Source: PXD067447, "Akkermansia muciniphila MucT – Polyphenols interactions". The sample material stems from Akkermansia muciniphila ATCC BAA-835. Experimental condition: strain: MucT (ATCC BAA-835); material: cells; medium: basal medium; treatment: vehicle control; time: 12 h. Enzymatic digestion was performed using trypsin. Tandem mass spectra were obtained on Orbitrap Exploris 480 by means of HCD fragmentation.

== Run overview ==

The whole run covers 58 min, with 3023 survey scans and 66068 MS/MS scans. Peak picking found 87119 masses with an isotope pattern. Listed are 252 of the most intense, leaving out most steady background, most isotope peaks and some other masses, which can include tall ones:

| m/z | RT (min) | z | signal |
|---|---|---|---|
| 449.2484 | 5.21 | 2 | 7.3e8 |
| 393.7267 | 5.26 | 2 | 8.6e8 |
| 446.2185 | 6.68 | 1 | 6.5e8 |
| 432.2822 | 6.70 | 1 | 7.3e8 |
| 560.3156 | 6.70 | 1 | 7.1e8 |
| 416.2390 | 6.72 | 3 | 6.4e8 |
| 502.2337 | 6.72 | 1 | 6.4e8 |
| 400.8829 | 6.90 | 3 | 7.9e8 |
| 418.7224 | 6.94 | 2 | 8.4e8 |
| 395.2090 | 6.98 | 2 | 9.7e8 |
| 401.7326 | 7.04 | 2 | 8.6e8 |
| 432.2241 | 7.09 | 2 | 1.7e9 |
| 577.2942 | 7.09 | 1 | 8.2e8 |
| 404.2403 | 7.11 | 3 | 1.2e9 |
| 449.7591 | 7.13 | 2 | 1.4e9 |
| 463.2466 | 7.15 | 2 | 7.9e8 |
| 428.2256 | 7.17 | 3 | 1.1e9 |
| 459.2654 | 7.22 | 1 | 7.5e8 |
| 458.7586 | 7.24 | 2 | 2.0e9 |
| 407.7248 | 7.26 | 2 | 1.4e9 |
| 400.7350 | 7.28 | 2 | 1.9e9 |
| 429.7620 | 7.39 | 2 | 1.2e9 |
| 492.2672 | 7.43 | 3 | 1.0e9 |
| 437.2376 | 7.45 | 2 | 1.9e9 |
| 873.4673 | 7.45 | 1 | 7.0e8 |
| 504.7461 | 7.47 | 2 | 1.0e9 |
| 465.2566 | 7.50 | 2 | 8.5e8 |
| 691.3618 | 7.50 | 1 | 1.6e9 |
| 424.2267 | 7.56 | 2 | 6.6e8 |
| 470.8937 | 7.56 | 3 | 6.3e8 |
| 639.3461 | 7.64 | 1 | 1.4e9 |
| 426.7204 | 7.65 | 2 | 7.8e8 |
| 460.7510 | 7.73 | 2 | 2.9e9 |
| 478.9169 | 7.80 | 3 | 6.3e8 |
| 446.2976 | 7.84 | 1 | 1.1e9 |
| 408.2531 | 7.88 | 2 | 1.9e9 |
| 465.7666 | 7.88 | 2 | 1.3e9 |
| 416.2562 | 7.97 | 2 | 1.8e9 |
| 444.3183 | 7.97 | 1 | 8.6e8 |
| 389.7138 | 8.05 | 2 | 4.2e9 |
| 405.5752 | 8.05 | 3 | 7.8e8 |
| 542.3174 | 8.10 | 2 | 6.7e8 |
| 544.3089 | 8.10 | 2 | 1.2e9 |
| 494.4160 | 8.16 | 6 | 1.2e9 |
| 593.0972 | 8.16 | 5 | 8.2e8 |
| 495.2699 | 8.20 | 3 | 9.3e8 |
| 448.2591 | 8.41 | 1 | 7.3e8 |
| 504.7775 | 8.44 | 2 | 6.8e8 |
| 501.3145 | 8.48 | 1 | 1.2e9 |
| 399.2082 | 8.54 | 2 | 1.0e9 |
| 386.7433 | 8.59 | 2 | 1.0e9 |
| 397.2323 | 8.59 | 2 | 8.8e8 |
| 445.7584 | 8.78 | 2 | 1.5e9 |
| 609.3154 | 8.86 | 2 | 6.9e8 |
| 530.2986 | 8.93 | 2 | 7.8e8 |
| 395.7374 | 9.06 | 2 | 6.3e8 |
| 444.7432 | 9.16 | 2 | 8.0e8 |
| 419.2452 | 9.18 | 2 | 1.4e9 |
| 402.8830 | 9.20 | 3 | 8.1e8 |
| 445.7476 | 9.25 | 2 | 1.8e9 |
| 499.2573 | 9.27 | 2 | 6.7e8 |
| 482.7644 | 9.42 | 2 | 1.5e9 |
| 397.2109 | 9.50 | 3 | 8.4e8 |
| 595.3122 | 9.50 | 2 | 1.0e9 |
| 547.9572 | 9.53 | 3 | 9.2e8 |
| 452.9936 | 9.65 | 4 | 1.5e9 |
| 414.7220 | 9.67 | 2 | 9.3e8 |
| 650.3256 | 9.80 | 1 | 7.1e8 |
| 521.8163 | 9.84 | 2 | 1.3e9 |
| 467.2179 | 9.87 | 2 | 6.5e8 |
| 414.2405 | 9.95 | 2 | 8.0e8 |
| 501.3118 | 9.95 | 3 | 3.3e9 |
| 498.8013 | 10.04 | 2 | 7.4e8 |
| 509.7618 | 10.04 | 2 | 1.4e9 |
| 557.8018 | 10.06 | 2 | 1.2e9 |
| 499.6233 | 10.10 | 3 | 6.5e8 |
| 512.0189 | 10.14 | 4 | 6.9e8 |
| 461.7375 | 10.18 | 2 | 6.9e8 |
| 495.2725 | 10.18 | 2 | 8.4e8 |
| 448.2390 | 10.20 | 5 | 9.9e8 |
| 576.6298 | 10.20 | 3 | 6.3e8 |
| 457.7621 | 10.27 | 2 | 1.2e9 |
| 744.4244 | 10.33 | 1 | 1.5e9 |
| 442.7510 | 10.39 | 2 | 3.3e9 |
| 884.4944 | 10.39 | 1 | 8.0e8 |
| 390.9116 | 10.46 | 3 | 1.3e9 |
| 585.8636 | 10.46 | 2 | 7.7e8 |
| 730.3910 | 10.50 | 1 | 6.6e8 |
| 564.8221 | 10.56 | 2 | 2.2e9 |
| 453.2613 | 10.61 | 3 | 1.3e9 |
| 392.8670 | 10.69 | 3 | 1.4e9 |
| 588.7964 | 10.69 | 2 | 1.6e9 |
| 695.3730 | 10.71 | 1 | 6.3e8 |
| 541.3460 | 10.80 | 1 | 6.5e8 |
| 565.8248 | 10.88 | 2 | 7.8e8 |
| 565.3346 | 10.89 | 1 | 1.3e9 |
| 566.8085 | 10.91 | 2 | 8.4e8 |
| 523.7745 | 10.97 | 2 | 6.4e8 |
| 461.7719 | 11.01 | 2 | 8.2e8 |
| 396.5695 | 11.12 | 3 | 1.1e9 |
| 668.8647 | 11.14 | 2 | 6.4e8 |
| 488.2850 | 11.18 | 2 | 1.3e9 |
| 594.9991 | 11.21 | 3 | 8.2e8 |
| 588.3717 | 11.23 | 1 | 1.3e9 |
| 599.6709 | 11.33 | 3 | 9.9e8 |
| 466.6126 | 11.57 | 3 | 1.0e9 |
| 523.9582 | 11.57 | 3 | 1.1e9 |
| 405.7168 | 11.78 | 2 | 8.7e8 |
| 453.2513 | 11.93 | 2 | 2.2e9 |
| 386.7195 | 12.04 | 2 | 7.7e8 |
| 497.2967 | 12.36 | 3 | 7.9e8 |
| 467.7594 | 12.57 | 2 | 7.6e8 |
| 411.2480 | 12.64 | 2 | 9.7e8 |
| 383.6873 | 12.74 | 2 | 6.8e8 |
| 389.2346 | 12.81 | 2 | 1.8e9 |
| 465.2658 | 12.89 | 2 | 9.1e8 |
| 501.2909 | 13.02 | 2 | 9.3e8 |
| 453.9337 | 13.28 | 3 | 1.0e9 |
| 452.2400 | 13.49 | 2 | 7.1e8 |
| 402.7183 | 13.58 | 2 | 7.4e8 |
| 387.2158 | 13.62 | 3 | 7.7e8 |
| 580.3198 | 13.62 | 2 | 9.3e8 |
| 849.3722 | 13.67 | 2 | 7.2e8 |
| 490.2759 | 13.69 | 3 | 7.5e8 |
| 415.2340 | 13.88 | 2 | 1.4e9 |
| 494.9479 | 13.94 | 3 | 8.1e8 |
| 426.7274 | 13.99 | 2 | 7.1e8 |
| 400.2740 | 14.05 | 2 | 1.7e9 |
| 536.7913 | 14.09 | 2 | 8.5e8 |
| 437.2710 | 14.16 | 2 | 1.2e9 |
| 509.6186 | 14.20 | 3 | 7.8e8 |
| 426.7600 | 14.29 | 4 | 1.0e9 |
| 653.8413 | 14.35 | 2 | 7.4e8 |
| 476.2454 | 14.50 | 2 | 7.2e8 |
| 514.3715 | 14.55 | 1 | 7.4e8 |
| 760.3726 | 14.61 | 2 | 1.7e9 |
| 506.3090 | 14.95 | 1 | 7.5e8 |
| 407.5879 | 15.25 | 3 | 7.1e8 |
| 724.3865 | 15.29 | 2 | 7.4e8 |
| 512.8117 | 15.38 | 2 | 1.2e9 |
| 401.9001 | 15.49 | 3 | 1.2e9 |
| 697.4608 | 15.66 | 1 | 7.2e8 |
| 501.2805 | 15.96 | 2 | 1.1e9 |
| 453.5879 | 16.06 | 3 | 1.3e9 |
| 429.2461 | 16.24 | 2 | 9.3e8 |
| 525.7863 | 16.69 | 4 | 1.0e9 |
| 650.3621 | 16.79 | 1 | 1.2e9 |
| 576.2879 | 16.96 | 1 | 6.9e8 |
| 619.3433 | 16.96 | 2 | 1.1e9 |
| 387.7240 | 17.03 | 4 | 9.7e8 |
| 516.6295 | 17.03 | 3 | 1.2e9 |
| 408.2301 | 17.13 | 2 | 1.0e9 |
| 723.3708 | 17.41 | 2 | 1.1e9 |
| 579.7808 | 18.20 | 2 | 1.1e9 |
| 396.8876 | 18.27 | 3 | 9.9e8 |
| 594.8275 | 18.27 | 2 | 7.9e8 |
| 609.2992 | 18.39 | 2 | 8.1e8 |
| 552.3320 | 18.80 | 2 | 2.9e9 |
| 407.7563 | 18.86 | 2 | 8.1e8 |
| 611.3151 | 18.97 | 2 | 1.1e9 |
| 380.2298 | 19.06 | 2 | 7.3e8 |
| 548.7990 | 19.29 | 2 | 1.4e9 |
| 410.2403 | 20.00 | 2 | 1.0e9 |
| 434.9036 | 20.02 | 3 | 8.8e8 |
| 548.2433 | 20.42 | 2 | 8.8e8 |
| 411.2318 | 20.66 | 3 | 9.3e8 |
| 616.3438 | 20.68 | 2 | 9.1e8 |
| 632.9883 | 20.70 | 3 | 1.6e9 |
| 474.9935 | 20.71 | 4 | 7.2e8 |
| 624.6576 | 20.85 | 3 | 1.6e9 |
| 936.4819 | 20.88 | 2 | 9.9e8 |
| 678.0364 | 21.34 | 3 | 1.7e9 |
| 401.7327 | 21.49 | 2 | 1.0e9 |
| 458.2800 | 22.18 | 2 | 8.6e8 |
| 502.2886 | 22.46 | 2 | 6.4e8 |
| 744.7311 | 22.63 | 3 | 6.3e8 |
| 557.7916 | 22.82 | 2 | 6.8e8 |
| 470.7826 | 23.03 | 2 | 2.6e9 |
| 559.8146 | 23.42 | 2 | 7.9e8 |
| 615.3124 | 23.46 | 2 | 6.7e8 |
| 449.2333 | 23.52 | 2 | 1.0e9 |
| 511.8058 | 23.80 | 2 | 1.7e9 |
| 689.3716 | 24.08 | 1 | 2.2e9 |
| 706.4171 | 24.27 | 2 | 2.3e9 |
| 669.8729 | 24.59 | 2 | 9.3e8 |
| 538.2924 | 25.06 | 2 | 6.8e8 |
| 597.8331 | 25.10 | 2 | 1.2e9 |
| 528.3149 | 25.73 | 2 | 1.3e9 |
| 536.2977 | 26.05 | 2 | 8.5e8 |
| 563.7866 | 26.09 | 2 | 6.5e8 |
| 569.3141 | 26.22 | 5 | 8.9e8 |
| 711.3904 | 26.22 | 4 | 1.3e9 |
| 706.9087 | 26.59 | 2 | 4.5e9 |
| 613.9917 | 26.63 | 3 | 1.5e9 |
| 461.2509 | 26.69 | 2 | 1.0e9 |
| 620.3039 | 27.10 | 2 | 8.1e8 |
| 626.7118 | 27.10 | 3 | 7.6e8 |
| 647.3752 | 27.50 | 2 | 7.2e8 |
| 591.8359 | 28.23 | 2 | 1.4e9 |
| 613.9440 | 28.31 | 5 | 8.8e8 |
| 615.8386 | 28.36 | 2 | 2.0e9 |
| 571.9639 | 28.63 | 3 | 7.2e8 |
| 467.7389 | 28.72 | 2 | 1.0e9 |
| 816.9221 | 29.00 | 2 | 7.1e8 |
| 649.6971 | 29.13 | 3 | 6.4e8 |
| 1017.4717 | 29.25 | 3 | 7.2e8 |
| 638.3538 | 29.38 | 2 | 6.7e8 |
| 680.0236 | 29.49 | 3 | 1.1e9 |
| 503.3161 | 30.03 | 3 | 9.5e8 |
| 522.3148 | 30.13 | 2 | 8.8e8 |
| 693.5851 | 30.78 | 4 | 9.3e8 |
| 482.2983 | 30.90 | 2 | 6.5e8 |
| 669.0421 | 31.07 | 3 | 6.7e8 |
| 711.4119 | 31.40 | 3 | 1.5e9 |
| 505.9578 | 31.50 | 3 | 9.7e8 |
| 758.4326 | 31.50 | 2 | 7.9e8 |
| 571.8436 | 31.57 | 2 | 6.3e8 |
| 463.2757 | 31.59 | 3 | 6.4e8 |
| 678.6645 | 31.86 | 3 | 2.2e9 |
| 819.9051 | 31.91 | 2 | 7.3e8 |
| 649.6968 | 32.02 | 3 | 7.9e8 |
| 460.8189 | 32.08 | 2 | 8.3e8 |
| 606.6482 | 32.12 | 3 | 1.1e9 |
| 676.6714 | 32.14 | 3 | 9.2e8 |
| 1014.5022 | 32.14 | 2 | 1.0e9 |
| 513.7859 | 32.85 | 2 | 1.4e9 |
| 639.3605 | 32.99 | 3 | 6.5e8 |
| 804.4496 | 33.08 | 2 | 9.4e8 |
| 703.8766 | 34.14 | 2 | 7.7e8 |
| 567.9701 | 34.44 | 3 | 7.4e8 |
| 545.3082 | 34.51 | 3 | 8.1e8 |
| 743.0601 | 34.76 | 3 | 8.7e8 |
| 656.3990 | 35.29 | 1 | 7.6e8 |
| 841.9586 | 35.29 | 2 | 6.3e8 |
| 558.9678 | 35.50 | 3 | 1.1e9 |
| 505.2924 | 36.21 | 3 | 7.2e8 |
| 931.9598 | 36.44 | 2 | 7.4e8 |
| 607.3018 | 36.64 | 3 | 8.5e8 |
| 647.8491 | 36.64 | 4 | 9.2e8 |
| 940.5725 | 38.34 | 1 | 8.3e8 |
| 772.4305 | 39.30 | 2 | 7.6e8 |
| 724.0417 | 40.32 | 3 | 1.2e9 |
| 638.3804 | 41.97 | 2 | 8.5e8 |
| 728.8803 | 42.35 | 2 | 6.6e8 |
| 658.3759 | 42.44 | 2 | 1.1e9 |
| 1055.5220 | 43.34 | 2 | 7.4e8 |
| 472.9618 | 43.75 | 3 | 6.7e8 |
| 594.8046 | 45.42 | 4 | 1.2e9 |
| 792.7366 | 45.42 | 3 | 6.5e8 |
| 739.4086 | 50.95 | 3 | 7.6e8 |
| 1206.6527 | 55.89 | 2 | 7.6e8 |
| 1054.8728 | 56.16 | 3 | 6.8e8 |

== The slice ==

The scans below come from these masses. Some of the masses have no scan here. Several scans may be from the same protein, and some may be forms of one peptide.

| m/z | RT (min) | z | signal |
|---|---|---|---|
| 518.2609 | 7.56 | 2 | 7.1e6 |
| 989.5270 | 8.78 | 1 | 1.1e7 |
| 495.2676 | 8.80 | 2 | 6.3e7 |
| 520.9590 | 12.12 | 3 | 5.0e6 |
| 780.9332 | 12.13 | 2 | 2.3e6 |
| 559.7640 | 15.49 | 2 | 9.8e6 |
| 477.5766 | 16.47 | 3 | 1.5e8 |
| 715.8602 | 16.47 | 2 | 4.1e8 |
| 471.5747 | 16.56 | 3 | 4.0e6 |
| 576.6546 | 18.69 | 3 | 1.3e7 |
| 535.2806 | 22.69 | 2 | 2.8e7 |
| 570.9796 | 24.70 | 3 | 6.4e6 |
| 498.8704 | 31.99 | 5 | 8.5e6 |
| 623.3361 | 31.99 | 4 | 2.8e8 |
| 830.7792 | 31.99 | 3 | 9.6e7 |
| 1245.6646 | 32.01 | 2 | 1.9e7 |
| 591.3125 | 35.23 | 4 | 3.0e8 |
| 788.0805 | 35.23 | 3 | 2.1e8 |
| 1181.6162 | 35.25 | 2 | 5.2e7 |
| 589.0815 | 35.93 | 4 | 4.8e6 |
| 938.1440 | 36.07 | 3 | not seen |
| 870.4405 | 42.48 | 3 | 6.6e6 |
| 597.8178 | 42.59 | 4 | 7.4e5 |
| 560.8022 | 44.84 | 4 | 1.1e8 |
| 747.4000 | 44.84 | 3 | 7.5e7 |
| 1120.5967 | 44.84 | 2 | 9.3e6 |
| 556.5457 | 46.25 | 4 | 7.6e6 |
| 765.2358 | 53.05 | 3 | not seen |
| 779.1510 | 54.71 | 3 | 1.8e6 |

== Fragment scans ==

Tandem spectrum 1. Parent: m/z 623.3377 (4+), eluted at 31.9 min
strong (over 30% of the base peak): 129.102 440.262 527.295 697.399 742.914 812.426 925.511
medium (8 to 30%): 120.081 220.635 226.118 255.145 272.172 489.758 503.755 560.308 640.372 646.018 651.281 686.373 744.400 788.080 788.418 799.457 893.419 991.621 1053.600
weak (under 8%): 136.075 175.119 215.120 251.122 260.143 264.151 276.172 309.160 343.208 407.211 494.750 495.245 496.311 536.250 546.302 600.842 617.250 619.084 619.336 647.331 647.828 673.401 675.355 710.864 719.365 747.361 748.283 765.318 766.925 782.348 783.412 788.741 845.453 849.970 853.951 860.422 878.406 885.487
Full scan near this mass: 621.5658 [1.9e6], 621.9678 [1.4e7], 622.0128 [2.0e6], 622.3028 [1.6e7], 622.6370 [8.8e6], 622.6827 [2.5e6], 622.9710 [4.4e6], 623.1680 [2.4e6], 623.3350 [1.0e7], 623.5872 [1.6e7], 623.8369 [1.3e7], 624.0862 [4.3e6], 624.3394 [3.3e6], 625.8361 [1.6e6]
Candidates, best first: {"KMFEDNKLLGNFKLDGISPAPR": "99%"}
From: Chaperone protein DnaK (dnaK, B2UKV6)
Annotation: y1 (175.12), y2 (272.17), y3 (343.21), y4 (440.26), y4(2+) (220.64), y5 (527.30), y5(2+) (264.15), y6 (640.37), y7 (697.40), y8 (812.43), y9 (925.51), y10 (1053.60), y11(2+) (600.84), y13(2+) (686.37), y14(2+) (742.91), y15(2+) (799.46), y20(3+) (744.40), y21(3+) (788.08), b2 (260.14), b3 (407.21), b4 (536.25), b5 (651.28), b6 (765.32), b7 (893.42), b8(2+) (503.76), b12(2+) (719.37), b13(2+) (783.41), y2-NH3 (255.15), b8-H2O(2+) (494.75), b8-NH3(2+) (495.25), prec-NH3(4+) (619.08), internal FK (276.17), imm. F (120.08), prec-NH3(4+)+i (619.34), y21(3+)+i (788.42)

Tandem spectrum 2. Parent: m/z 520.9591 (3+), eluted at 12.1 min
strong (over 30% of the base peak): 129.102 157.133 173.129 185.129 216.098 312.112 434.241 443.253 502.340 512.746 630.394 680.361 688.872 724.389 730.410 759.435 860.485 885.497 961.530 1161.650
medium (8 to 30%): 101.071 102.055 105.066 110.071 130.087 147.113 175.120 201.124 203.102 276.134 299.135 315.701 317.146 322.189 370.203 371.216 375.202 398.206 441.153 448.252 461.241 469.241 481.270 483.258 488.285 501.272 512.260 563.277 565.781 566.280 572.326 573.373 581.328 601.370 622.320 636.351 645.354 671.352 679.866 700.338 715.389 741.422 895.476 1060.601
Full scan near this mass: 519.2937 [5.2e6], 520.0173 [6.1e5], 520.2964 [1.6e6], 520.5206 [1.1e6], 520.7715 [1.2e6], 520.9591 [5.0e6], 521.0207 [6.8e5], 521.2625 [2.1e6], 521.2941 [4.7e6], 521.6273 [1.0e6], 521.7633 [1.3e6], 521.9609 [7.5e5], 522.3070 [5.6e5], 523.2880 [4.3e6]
Candidates, best first: {"LASQTVTTEGAGGKLK": "99%"}
From: Nucleoid-associated protein Amuc_1227 (Amuc_1227, B2URG7)
Annotation: y1 (147.11), y5 (502.34), y6 (573.37), y7 (630.39), y7(2+) (315.70), y8 (759.44), y9 (860.49), y10 (961.53), y10(2+) (481.27), y11 (1060.60), y12 (1161.65), y12(2+) (581.33), y13(2+) (645.35), y14(2+) (688.87), y15(2+) (724.39), b2 (185.13), b5 (501.27), y1-H2O (129.10), y1-NH3 (130.09), y8-H2O (741.42), y8-H2O(2+) (371.22), y12-H2O(2+) (572.33), y13-H2O(2+) (636.35), y14-H2O(2+) (679.87), y14-NH3(2+) (680.36), y15-H2O(2+) (715.39), b5-H2O (483.26), a2 (157.13), internal TV-CO (173.13), internal TV (201.12), internal TT (203.10), internal SQ (216.10), internal SQT-H2O (299.14), internal SQT (317.15), imm. Q (101.07), imm. E (102.06)

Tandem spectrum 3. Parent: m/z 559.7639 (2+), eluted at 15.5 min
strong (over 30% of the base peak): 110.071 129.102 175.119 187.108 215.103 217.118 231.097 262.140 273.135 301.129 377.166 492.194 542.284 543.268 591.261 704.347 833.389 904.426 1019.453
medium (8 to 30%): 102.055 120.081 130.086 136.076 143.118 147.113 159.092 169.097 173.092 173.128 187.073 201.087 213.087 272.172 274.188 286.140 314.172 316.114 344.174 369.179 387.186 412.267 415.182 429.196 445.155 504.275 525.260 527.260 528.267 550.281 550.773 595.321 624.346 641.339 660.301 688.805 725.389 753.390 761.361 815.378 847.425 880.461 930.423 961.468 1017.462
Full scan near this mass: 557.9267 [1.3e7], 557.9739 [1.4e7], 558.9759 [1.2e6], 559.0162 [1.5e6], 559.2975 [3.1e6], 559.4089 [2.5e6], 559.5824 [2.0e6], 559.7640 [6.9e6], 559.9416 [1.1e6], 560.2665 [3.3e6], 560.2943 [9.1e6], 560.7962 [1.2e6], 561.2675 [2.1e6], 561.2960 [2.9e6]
Candidates, best first: {"VDAEIVDDDK": "99%"}
From: Chaperone protein DnaK (dnaK, B2UKV6)
Annotation: y1 (147.11), y2 (262.14), y3 (377.17), y4 (492.19), y5 (591.26), y6 (704.35), y7 (833.39), y8 (904.43), y9 (1019.45), b2 (215.10), b3 (286.14), b4 (415.18), b5 (528.27), y1-H2O (129.10), y1-NH3 (130.09), y7-H2O (815.38), a2 (187.11), a4 (387.19), internal AE-CO (173.09), internal DA (187.07), internal AE (201.09), internal AEI (314.17), internal DAE (316.11), internal DAEI (429.20), internal VDDD (445.16), imm. E (102.06)

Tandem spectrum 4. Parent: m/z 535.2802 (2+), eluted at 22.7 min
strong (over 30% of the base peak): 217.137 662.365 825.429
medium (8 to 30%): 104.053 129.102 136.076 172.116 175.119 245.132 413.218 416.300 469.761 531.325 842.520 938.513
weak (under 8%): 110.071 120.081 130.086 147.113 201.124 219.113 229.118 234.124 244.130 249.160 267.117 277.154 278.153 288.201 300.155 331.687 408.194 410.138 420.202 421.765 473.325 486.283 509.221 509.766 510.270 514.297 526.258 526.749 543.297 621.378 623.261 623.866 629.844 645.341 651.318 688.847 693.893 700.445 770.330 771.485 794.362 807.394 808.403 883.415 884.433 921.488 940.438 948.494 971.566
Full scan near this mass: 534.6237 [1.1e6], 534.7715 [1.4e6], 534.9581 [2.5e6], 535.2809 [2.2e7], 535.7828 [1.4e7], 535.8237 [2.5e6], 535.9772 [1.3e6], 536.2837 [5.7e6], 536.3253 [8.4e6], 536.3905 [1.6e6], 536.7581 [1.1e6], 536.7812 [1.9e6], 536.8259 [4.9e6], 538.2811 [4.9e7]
Candidates, best first: {"MLYMDKIR": "99%"}
From: Endoribonuclease L-PSP (Amuc_1705, B2UMG7)
Annotation: y1 (175.12), y2 (288.20), y3 (416.30), y4 (531.33), y5 (662.37), y5(2+) (331.69), y6 (825.43), y6(2+) (413.22), y7 (938.51), y7(2+) (469.76), b2 (245.13), b3 (408.19), y4-NH3 (514.30), y5-NH3 (645.34), y6-NH3 (808.40), y7-NH3 (921.49), a2 (217.14), internal DK (244.13), internal LY-CO (249.16), internal LY (277.15), internal YMD (410.14), imm. M (104.05), imm. Y (136.08)

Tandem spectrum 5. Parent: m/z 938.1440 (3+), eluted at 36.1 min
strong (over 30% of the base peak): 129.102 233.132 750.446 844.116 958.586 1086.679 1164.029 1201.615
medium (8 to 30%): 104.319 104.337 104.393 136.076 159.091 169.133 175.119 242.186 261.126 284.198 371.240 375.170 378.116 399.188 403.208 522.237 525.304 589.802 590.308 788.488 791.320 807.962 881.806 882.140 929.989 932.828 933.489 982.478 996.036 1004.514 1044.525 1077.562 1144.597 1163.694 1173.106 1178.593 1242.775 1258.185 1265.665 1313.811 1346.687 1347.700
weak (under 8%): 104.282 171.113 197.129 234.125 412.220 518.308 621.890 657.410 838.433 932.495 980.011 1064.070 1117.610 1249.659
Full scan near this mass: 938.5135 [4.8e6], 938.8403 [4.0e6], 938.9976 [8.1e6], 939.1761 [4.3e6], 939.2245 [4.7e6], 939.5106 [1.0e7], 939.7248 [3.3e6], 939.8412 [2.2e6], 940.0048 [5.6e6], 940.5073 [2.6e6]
Candidates, best first: {"QRLSDLGYAIYDAPAPVGSYVQC[Propionamide]VR": "35%"}
From: Endoribonuclease L-PSP (Amuc_1705, B2UMG7), if the peptide is right
Annotation: y1 (175.12), y6 (838.43), y8 (982.48), y10 (1178.59), y10(2+) (589.80), y11 (1249.66), y12 (1346.69), b8 (933.49), b9 (1004.51), b10 (1117.61), imm. Y (136.08), y10(2+)+i (590.31), y12+i (1347.70)

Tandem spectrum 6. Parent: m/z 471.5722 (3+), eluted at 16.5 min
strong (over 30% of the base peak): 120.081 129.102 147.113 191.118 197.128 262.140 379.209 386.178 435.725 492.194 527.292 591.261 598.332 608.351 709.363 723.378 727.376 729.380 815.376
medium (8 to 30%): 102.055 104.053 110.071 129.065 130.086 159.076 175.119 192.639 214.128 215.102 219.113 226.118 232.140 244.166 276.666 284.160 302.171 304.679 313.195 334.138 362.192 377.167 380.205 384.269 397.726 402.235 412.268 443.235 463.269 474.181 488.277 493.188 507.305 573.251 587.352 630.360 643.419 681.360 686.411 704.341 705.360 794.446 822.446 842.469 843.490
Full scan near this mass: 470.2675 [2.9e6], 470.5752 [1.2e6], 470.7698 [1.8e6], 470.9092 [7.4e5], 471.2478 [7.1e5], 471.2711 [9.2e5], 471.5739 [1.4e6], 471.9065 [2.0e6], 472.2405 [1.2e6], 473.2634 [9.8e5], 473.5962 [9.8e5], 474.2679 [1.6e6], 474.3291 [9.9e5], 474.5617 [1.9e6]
Relative to scan 3, this peptide measures about 294.18 Da heavier. Recurring here: scan 3's y1, y2, y3, y4, y5 and y6. Shifted by that mass: scan 3's b4 to 709.36 (b7 here), b5 to 822.45 (b8 here).
Candidates, best first: {"GRVVDAE[Dehydrated]IVDDDK": "90%"}
From: Chaperone protein DnaK (dnaK, B2UKV6)
Annotation: y1 (147.11), y2 (262.14), y3 (377.17), y4 (492.19), y5 (591.26), y6 (704.34), y7 (815.38), b2 (214.13), b3 (313.20), b4 (412.27), b5 (527.29), b6 (598.33), b7 (709.36), b8 (822.45), y1-H2O (129.10), y1-NH3 (130.09), y4-H2O (474.18), y5-H2O (573.25), a4 (384.27), a8 (794.45)

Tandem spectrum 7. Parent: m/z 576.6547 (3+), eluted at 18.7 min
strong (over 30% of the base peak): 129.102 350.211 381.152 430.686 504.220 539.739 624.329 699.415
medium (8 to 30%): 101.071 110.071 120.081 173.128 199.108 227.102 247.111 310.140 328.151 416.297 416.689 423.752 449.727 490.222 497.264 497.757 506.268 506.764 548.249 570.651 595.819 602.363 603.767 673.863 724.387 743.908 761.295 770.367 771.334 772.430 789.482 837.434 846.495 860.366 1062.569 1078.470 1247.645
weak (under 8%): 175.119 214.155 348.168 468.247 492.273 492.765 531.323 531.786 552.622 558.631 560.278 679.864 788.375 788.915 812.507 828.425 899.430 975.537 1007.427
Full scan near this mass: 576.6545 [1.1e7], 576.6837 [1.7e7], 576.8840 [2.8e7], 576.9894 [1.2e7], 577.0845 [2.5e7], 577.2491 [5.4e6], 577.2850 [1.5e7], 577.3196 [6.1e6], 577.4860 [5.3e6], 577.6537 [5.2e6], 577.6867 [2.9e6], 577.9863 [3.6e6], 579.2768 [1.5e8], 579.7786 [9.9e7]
Candidates, best first: {"QLKDMGDKLPADLKR": "50%", "QLKDMGDKIPADLKR": "50%"}
From: Chaperone protein DnaK (dnaK, B2UKV6)
Annotation under the best match: y1 (175.12), y3 (416.30), y4 (531.32), y5 (602.36), y6 (699.42), y6(2+) (350.21), y7 (812.51), y12(2+) (679.86), y13(2+) (743.91), b4-NH3 (468.25), b7-NH3 (771.33), b8-NH3 (899.43), b8-H2O(2+) (449.73), b9-H2O(2+) (506.27), b9-NH3(2+) (506.76), a1 (101.07), a2 (214.16), prec-H2O(3+) (570.65)
Probably mixed in: HEQHGGDVFAQPETVGGASEGPFNKRK [z=5] - b7 (761.30), y7 (846.50), b8 (860.37), y8 (975.54), b9 (1007.43), y9 (1062.57), b10 (1078.47), y12 (1247.65)

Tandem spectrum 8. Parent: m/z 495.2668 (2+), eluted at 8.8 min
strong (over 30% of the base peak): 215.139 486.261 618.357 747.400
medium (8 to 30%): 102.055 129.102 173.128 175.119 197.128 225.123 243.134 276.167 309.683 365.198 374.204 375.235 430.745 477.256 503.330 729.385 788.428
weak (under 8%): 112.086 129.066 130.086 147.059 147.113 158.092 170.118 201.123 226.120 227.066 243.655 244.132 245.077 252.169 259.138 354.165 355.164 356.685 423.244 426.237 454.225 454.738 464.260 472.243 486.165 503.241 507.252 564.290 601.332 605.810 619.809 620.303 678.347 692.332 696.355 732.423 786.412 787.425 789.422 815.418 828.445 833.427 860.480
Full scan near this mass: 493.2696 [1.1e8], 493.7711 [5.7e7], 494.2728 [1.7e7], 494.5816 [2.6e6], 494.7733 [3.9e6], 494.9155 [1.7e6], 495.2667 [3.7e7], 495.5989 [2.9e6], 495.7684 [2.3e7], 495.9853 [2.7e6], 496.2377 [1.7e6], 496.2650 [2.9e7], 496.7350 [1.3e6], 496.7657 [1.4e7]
Candidates, best first: {"EIEDKVTR": "99%"}
From: Chaperone protein DnaK (dnaK, B2UKV6)
Annotation: y1 (175.12), y2 (276.17), y3 (375.24), y4 (503.33), y4(2+) (252.17), y5 (618.36), y5(2+) (309.68), y6 (747.40), y6(2+) (374.20), y7 (860.48), y7(2+) (430.75), b2 (243.13), b7 (815.42), y1-NH3 (158.09), y2-NH3 (259.14), y4-NH3(2+) (243.66), y5-NH3 (601.33), y6-H2O (729.39), y6-H2O(2+) (365.20), b2-H2O (225.12), b3-H2O (354.17), b6-H2O (696.36), a1 (102.06), a2 (215.14), a7 (787.43), prec-H2O(2+) (486.26), internal VT-CO (173.13), internal VT (201.12), internal ED-H2O (227.07), internal ED (245.08), internal EDKV (472.24), imm. R-NH3 (112.09)

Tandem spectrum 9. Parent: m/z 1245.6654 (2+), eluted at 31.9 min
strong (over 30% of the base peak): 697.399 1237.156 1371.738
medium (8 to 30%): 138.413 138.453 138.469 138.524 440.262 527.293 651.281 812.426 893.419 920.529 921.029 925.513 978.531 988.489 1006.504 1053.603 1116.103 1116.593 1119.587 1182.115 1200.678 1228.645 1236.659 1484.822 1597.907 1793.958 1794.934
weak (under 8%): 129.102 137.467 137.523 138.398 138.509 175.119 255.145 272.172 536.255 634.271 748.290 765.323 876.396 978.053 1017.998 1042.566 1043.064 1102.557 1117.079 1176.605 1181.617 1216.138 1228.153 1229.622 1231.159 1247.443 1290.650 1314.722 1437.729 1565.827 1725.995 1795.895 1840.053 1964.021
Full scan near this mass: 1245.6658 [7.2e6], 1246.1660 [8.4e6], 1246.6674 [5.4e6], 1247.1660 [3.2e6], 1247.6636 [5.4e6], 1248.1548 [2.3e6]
The same neutral mass as scan 1, at another charge and at about the same time. The peaks in common include that scan's y1, y2, y4, y5, y7, y8, y9 and y10.
Candidates, best first: {"KMFEDNKLLGNFKLDGISPAPR": "99%"}
From: Chaperone protein DnaK (dnaK, B2UKV6)
Annotation: y1 (175.12), y2 (272.17), y4 (440.26), y5 (527.29), y7 (697.40), y8 (812.43), y9 (925.51), y10 (1053.60), y11 (1200.68), y12 (1314.72), y13 (1371.74), y14 (1484.82), y15 (1597.91), y16 (1726.00), y17 (1840.05), y17(2+) (920.53), y19(2+) (1042.57), y20(2+) (1116.10), y21(2+) (1181.62), b4 (536.26), b5 (651.28), b6 (765.32), b7 (893.42), b8 (1006.50), b9 (1119.59), b10 (1176.61), b11 (1290.65), b12 (1437.73), b13 (1565.83), b17 (1964.02), y2-NH3 (255.15), b6-NH3 (748.29), b7-NH3 (876.40), b8-H2O (988.49), b9-NH3 (1102.56), prec-H2O(2+) (1236.66), prec-NH3(2+) (1237.16), y17(2+)+i (921.03), y19(2+)+i (1043.06), y21(2+)+i (1182.12)

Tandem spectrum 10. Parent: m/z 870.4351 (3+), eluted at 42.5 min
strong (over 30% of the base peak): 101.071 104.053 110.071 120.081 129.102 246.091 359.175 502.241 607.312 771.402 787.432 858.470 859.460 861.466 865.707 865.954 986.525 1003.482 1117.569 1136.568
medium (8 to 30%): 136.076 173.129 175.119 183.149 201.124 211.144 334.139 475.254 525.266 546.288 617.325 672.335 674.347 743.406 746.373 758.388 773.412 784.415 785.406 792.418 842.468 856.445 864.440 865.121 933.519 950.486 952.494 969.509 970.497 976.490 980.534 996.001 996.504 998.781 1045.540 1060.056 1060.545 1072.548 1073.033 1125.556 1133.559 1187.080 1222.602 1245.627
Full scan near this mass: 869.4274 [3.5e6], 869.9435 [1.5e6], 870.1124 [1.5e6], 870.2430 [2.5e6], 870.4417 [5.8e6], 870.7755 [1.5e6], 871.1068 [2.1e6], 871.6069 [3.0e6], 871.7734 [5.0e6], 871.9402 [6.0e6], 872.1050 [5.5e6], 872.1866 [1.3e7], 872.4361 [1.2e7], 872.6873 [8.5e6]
Candidates, best first: {"MNIMKMMKQVQQMQAGLAAAQEK isolated at M+1": "99%"}
From: Nucleoid-associated protein Amuc_1227 (Amuc_1227, B2URG7)
Annotation: y4 (475.25), y5 (546.29), y6 (617.33), y8 (787.43), y9 (858.47), y10 (986.53), y11 (1117.57), y12 (1245.63), y18(2+) (996.00), y19(2+) (1060.06), y20(2+) (1125.56), b2 (246.09), b3 (359.18), b12(2+) (746.37), b17(2+) (996.50), y1-H2O (129.10), y10-NH3 (969.51), y16-NH3(2+) (856.45), b22-H2O(2+) (1222.60), imm. Q (101.07), imm. M (104.05)

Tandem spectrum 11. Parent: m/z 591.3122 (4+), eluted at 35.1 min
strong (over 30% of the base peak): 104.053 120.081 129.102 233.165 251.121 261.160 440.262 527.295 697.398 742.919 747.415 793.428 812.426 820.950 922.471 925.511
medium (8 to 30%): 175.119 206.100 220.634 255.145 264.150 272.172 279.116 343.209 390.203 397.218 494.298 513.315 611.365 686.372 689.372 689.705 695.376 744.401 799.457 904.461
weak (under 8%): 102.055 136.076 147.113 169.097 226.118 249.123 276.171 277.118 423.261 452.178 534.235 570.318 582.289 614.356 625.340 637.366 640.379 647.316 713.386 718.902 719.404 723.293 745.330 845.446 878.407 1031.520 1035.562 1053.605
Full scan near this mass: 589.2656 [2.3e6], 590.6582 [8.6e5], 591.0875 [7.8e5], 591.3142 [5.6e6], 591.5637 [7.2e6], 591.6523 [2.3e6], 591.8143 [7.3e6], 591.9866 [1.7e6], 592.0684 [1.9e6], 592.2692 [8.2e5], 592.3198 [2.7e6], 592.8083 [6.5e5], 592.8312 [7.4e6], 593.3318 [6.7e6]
Compared with scan 9, this peptide measures about 128.10 Da lighter. Recurring here: that scan's y1, y2, y4, y5, y7, y8, y9 and y10. Moved by the same mass: that scan's b8 to 878.41 (b7 here).
Candidates, best first: {"MFEDNKLLGNFKLDGISPAPR": "99%"}
From: Chaperone protein DnaK (dnaK, B2UKV6)
Annotation: y1 (175.12), y2 (272.17), y3 (343.21), y4 (440.26), y4(2+) (220.63), y5 (527.30), y5(2+) (264.15), y6 (640.38), y7 (697.40), y8 (812.43), y9 (925.51), y10 (1053.61), y13(2+) (686.37), y14(2+) (742.92), y15(2+) (799.46), y19(3+) (695.38), y20(3+) (744.40), b2 (279.12), b7 (878.41), y2-NH3 (255.15), a2 (251.12), internal PA (169.10), internal FE-CO (249.12), internal FK (276.17), internal FE (277.12), imm. E (102.06), imm. M (104.05), imm. F (120.08)

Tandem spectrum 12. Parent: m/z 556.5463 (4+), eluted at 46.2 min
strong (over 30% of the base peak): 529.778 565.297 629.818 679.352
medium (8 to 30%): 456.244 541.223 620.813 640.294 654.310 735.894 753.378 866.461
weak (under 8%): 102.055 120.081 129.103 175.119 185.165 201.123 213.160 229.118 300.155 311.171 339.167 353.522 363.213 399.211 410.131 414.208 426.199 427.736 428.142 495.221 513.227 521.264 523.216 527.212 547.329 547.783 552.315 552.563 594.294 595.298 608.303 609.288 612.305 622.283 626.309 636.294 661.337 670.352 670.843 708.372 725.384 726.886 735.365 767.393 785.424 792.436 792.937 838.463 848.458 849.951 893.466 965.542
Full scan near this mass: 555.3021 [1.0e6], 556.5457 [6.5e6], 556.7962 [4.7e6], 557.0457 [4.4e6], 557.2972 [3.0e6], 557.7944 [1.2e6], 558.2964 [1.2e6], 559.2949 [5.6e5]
Candidates, best first: {"VLN[Ammonia-loss]GASDLLVEAFGEIGRHSR": "70%"}
From: Endoribonuclease L-PSP (Amuc_1705, B2UMG7), if the peptide is right
Annotation: y1 (175.12), y3 (399.21), y6(2+) (363.21), y7(2+) (427.74), y8(2+) (456.24), y9(2+) (529.78), y9(3+) (353.52), y10(2+) (565.30), y11(2+) (629.82), y12(2+) (679.35), y13(2+) (735.89), y14(2+) (792.44), y15(2+) (849.95), y16(2+) (893.47), b2 (213.16), b7 (640.29), b8 (753.38), b9 (866.46), y9-NH3(2+) (521.26), y11-H2O(2+) (620.81), y12-H2O(2+) (670.35), y12-NH3(2+) (670.84), y13-H2O(2+) (726.89), b7-H2O (622.28), b8-H2O (735.37), b9-H2O (848.46), a2 (185.17), a8 (725.38), a9 (838.46), internal DL-CO (201.12), internal DL (229.12), internal VEA (300.16), internal LN[Ammonia-loss]GA (339.17), imm. E (102.06), imm. F (120.08), y14(2+)+i (792.94)

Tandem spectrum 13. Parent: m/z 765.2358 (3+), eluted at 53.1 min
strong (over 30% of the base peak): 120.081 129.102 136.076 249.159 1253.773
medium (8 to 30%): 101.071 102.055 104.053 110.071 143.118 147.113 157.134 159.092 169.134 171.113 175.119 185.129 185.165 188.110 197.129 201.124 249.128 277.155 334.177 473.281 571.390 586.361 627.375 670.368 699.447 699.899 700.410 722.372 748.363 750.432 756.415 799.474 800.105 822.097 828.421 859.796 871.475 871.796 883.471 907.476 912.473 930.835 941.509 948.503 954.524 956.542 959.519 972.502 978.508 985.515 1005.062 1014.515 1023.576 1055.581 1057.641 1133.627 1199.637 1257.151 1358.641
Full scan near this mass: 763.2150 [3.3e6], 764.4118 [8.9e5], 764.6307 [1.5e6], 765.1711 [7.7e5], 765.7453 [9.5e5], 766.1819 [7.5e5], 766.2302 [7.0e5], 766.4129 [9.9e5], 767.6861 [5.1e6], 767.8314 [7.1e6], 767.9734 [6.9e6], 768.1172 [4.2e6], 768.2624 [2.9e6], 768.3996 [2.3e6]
Candidates, best first: unidentified

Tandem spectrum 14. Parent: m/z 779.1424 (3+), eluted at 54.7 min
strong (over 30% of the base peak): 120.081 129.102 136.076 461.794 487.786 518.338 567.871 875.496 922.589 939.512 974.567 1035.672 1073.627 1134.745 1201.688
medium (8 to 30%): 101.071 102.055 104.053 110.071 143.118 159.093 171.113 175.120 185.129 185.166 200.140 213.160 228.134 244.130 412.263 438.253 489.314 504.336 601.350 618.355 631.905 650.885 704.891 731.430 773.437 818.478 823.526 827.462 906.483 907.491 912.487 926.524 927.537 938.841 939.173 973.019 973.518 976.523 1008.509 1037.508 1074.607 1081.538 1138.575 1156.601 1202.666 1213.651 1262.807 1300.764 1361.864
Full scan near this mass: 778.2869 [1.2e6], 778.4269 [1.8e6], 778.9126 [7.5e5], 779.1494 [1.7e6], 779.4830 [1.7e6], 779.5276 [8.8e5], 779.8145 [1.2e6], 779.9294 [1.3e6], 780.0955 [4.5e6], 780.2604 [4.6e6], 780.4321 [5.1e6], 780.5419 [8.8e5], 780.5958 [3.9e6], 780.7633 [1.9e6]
Candidates, best first: {"AAILNRLAVIVQVVGSLEKVSR": "99%"}
From: Endoribonuclease L-PSP (Amuc_1705, B2UMG7)
Annotation: y1 (175.12), y4 (489.31), y5 (618.36), y6 (731.43), y7 (818.48), y8 (875.50), y8(2+) (438.25), y9 (974.57), y9(2+) (487.79), y10 (1073.63), y11 (1201.69), y11(2+) (601.35), y12 (1300.76), y12(2+) (650.89), b8 (823.53), b8(2+) (412.26), b9 (922.59), b9(2+) (461.79), b10 (1035.67), b10(2+) (518.34), b11 (1134.75), b11(2+) (567.87), b12 (1262.81), b12(2+) (631.91), b13 (1361.86), internal AV-CO (143.12), internal AV (171.11), internal AI (185.13), internal VI-CO (185.17), internal LN-CO (200.14), internal VI (213.16), internal LN (228.13), internal VGS (244.13), imm. Q (101.07), imm. E (102.06)

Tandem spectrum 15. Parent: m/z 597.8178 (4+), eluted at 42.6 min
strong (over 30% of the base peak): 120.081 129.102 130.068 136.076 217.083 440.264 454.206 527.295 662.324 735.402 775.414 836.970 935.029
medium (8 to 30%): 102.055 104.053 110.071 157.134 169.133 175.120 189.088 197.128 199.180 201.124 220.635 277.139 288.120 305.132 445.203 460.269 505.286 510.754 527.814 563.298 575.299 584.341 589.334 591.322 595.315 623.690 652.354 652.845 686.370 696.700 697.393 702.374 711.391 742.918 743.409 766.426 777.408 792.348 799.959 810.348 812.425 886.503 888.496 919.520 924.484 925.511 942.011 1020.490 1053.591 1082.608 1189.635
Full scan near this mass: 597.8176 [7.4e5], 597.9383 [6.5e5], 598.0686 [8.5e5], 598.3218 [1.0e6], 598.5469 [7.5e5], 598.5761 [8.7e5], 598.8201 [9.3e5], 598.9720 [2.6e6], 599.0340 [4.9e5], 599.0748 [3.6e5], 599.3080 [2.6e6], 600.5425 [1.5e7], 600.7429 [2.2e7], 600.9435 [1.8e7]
Against scan 11, this peptide measures about 26.02 Da heavier. The peaks in common include that scan's y4(2+), y5, y7, y8, y9, y10, y13(2+) and y14(2+). Shifted by that mass: that scan's b2 to 305.13.
Candidates, best first: {"[Delta:H(2)C(2)]-MFEDNKLLGNFKLDGISPAPR": "80%"}
From: Chaperone protein DnaK (dnaK, B2UKV6), if the peptide is right
Annotation: y1 (175.12), y4 (440.26), y4(2+) (220.64), y5 (527.30), y7 (697.39), y8 (812.43), y9 (925.51), y10 (1053.59), y13(2+) (686.37), y14(2+) (742.92), y18(3+) (652.35), b2 (305.13), a1 (130.07), a2 (277.14), imm. E (102.06), imm. M (104.05), imm. F (120.08)

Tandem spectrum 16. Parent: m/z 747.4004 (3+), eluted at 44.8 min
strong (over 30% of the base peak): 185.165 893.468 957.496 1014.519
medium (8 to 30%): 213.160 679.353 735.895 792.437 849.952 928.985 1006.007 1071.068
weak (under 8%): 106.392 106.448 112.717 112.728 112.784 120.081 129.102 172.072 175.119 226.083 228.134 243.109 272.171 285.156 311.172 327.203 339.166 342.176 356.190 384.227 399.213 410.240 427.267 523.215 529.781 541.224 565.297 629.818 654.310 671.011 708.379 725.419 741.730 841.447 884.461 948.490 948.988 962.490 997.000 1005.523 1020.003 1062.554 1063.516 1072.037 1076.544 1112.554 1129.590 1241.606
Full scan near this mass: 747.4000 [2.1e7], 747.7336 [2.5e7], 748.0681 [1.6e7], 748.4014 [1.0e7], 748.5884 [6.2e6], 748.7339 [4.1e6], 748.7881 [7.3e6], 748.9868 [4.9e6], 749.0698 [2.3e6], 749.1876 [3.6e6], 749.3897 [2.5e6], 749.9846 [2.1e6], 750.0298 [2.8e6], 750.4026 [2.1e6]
Candidates, best first: {"VLNGASDLLVEAFGEIGRHSR": "99%"}
From: Endoribonuclease L-PSP (Amuc_1705, B2UMG7)
Annotation: y1 (175.12), y3 (399.21), y6 (725.42), y9(2+) (529.78), y10 (1129.59), y10(2+) (565.30), y11(2+) (629.82), y12(2+) (679.35), y13(2+) (735.90), y14(2+) (792.44), y15(2+) (849.95), y16(2+) (893.47), y17(2+) (928.99), y18(2+) (957.50), y19(2+) (1014.52), y20(2+) (1071.07), b2 (213.16), b3 (327.20), b4 (384.23), y10-NH3 (1112.55), y11-NH3 (1241.61), y16-H2O(2+) (884.46), y18-H2O(2+) (948.49), y18-NH3(2+) (948.99), y19-NH3(2+) (1006.01), y20-NH3(2+) (1062.55), a2 (185.17), prec-NH3(3+) (741.73), internal NG (172.07), internal LN (228.13), internal NGA (243.11), internal LNG (285.16), internal LNGA (356.19), imm. F (120.08)

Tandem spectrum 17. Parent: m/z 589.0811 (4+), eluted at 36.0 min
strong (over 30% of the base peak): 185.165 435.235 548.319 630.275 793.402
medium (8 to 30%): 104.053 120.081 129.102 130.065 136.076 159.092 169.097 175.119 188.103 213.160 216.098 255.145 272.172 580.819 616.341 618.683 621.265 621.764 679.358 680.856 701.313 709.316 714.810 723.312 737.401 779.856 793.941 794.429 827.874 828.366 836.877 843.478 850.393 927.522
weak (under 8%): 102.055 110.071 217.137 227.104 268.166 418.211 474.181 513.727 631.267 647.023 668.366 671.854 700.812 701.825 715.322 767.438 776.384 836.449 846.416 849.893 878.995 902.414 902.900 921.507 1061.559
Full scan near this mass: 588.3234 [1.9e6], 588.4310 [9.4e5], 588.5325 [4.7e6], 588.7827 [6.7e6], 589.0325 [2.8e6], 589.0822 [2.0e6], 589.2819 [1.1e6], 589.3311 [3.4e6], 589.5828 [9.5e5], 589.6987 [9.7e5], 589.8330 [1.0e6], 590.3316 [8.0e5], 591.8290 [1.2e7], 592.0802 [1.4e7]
Candidates, best first: {"TAVGVSALPLNVAVEISMVVEVR": "45%"}
From: Endoribonuclease L-PSP (Amuc_1705, B2UMG7), if the peptide is right
Annotation: y1 (175.12), y9 (1061.56), y10(2+) (580.82), y11(2+) (616.34), imm. E (102.06), imm. M (104.05)
Probably mixed in: NTESNGRFHTDWLNMIYPR [z=4] - b2 (216.10), y2 (272.17), y3 (435.24), y4 (548.32), y5 (679.36), y6 (793.40)

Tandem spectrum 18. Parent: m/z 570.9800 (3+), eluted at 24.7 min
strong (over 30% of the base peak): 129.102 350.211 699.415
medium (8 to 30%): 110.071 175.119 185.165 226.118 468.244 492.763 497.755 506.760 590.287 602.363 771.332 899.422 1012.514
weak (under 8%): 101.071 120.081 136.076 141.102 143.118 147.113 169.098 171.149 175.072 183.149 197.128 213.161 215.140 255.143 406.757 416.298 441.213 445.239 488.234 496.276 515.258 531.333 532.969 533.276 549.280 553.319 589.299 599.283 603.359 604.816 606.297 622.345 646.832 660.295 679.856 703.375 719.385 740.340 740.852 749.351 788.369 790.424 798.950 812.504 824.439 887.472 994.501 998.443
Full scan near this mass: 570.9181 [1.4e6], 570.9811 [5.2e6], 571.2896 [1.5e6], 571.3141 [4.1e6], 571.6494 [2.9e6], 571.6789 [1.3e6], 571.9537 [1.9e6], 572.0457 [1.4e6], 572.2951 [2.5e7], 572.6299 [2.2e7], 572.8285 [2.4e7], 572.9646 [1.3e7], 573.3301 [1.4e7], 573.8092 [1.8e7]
Candidates, best first: {"[Gln->pyro-Glu]-QLKDMGDKLPADLKR": "50%", "[Gln->pyro-Glu]-QLKDMGDKIPADLKR": "50%"}
From: Chaperone protein DnaK (dnaK, B2UKV6)
Annotation under the best match: y1 (175.12), y3 (416.30), y5 (602.36), y6 (699.42), y6(2+) (350.21), y7 (812.50), y7(2+) (406.76), y11(2+) (622.35), y12(2+) (679.86), y13(3+) (496.28), b4 (468.24), b5 (599.28), b7 (771.33), b8 (899.42), b9 (1012.51), b9(2+) (506.76), b8-H2O(2+) (441.21), b9-H2O (994.50), b9-H2O(2+) (497.76), a2 (197.13), internal PA-CO (141.10), internal PA (169.10), imm. Q (101.07)
Probably mixed in: DSQPLTVKPSSLPQKLDKPALGPNYR [z=5] - y4 (549.28), y5 (606.30), y6 (719.39), y7 (790.42), y8 (887.47)

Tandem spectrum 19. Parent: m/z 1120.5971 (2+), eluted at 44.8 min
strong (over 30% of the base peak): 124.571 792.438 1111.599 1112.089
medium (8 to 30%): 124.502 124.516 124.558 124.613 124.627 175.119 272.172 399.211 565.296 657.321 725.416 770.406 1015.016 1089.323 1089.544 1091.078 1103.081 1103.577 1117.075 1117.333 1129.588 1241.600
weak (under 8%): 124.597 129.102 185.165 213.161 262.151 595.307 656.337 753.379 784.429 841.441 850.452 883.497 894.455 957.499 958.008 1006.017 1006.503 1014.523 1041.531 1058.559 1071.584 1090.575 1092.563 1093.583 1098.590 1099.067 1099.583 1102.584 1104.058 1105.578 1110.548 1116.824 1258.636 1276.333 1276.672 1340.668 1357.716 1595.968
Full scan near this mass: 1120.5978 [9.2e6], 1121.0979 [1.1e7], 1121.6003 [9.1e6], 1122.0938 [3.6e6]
Same neutral mass as scan 16, at another charge and at about the same time. The peaks in common include scan 16's y1, y3, y6, y10, y10(2+), y14(2+), y18(2+) and y19(2+).
Candidates, best first: {"VLNGASDLLVEAFGEIGRHSR": "99%"}
From: Endoribonuclease L-PSP (Amuc_1705, B2UMG7)
Annotation: y1 (175.12), y2 (262.15), y3 (399.21), y6 (725.42), y9 (1058.56), y10 (1129.59), y10(2+) (565.30), y11 (1258.64), y12 (1357.72), y14(2+) (792.44), y18(2+) (957.50), y19(2+) (1014.52), b2 (213.16), b7 (657.32), b8 (770.41), b9 (883.50), b11 (1111.60), y5-NH3 (595.31), y8-NH3 (894.46), y9-NH3 (1041.53), y11-NH3 (1241.60), y12-NH3 (1340.67), y15-NH3(2+) (841.44), y19-NH3(2+) (1006.02), b8-NH3 (753.38), b11-H2O (1093.58), a2 (185.17), prec-NH3(2+) (1112.09), y18(2+)+i (958.01), y19(2+)+i (1015.02)

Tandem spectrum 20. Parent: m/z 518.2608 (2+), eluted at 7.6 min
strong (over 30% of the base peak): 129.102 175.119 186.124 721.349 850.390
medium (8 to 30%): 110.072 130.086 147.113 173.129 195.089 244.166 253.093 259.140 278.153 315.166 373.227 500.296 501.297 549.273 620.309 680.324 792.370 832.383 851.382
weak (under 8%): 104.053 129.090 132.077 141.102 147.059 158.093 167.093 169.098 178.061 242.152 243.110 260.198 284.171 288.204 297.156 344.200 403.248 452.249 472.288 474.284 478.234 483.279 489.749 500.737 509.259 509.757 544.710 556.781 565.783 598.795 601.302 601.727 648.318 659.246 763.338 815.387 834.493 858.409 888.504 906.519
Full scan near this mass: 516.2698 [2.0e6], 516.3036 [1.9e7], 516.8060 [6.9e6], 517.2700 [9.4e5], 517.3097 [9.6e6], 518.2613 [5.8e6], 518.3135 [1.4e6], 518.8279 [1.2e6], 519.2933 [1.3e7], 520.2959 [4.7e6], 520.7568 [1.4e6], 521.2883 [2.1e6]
Candidates, best first: {"GKETAAAEMK": "99%"}
From: Nucleoid-associated protein Amuc_1227 (Amuc_1227, B2URG7)
Annotation: y1 (147.11), y2 (278.15), y4 (478.23), y5 (549.27), y6 (620.31), y7 (721.35), y8 (850.39), y9(2+) (489.75), b2 (186.12), b3 (315.17), y1-H2O (129.10), y1-NH3 (130.09), y8-H2O (832.38), b2-NH3 (169.10), b3-H2O (297.16), prec-H2O(2+) (509.26), imm. M (104.05), prec-H2O(2+)+i (509.76)

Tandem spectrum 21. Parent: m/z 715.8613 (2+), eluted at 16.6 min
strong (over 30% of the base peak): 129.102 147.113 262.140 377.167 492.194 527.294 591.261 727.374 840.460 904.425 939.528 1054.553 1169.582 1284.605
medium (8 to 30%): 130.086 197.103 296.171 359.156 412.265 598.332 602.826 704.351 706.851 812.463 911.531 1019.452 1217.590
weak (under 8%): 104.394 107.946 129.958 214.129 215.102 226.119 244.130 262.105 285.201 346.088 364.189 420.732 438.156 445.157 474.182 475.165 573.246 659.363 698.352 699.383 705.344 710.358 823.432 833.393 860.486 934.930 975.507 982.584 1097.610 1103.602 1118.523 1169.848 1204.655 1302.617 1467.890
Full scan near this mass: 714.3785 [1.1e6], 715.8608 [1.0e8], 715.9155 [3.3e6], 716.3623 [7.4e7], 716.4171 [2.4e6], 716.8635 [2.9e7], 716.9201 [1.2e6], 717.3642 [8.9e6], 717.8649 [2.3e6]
Relative to scan 6, this peptide measures about 18.01 Da heavier. Shared peaks include that scan's b5, b6, y1, y2, y3, y4, y5 and y6. Shifted by that mass: that scan's b7 to 727.37, b8 to 840.46, y7 to 833.39.
Candidates, best first: {"GRVVDAEIVDDDK": "99%"}
From: Chaperone protein DnaK (dnaK, B2UKV6)
Annotation: y1 (147.11), y2 (262.14), y3 (377.17), y4 (492.19), y5 (591.26), y6 (704.35), y7 (833.39), y8 (904.43), y9 (1019.45), y10 (1118.52), y11 (1217.59), b2 (214.13), b4 (412.27), b5 (527.29), b6 (598.33), b7 (727.37), b7(2+) (364.19), b8 (840.46), b8(2+) (420.73), b9 (939.53), b10 (1054.55), b11 (1169.58), b12 (1284.61), y1-H2O (129.10), y1-NH3 (130.09), y2-H2O (244.13), y3-H2O (359.16), y4-H2O (474.18), y4-NH3 (475.17), y5-H2O (573.25), b2-NH3 (197.10), b3-NH3 (296.17), b8-NH3 (823.43), a3 (285.20), a7 (699.38), a8 (812.46), a9 (911.53), prec-H2O(2+) (706.85), internal VD (215.10), internal DDD (346.09), internal VDDD (445.16)

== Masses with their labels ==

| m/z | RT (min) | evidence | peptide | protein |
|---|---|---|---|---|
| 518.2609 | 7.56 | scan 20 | GKETAAAEMK | Amuc_1227 |
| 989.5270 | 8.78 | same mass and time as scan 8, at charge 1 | EIEDKVTR | dnaK |
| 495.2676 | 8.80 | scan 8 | EIEDKVTR | dnaK |
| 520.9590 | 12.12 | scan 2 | LASQTVTTEGAGGKLK | Amuc_1227 |
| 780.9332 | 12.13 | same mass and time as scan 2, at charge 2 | LASQTVTTEGAGGKLK | Amuc_1227 |
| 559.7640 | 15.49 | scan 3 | VDAEIVDDDK | dnaK |
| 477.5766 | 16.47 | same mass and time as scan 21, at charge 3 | GRVVDAEIVDDDK | dnaK |
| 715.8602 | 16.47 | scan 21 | GRVVDAEIVDDDK | dnaK |
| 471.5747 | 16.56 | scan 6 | GRVVDAE[Dehydrated]IVDDDK | dnaK |
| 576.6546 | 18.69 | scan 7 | QLKDMGDKLPADLKR (I or L uncertain) | dnaK |
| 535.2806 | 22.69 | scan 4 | MLYMDKIR | Endoribonuclease L-PSP (B2UMG7) |
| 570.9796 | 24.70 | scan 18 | [Gln->pyro-Glu]-QLKDMGDKLPADLKR (I or L uncertain) | dnaK |
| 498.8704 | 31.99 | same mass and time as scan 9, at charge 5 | KMFEDNKLLGNFKLDGISPAPR | dnaK |
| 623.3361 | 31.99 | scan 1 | KMFEDNKLLGNFKLDGISPAPR | dnaK |
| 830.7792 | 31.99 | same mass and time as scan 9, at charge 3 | KMFEDNKLLGNFKLDGISPAPR | dnaK |
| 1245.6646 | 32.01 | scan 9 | KMFEDNKLLGNFKLDGISPAPR | dnaK |
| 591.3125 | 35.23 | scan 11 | MFEDNKLLGNFKLDGISPAPR | dnaK |
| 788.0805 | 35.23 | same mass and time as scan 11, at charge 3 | MFEDNKLLGNFKLDGISPAPR | dnaK |
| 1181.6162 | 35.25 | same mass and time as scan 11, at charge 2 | MFEDNKLLGNFKLDGISPAPR | dnaK |
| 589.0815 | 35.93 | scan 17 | TAVGVSALPLNVAVEISMVVEVR (only a guess) | Endoribonuclease L-PSP (B2UMG7), if the peptide is right |
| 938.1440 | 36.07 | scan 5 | QRLSDLGYAIYDAPAPVGSYVQC[Propionamide]VR (only a guess) | Endoribonuclease L-PSP (B2UMG7), if the peptide is right |
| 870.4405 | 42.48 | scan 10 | MNIMKMMKQVQQMQAGLAAAQEK isolated at M+1 | Amuc_1227 |
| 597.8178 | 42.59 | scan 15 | [Delta:H(2)C(2)]-MFEDNKLLGNFKLDGISPAPR (uncertain) | dnaK, if the peptide is right |
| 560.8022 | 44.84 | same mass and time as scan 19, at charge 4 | VLNGASDLLVEAFGEIGRHSR | Endoribonuclease L-PSP (B2UMG7) |
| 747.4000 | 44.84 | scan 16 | VLNGASDLLVEAFGEIGRHSR | Endoribonuclease L-PSP (B2UMG7) |
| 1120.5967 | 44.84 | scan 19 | VLNGASDLLVEAFGEIGRHSR | Endoribonuclease L-PSP (B2UMG7) |
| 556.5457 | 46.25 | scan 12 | VLN[Ammonia-loss]GASDLLVEAFGEIGRHSR (uncertain) | Endoribonuclease L-PSP (B2UMG7), if the peptide is right |
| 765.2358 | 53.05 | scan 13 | unlabelled | - |
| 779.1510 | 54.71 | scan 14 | AAILNRLAVIVQVVGSLEKVSR | Endoribonuclease L-PSP (B2UMG7) |

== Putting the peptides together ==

- Scans 1, 3, 6, 7, 8, 9, 11, 18 and 21: 6 peptides of Chaperone protein DnaK (dnaK, B2UKV6). These scans cover residues 443-464, 546-568 and 630-642 of its 642 residues. Scan 15 may belong here too.
- Scans 2, 10 and 20: 3 peptides of Nucleoid-associated protein Amuc_1227 (Amuc_1227, B2URG7). These scans cover residues 1-39 and 81-90 of its 104 residues.
- Scans 4, 14, 16 and 19: 3 peptides of Endoribonuclease L-PSP (Amuc_1705, B2UMG7). These scans cover residues 1-8, 71-92 and 112-132 of its 156 residues. Scans 5, 12 and 17 may belong here too.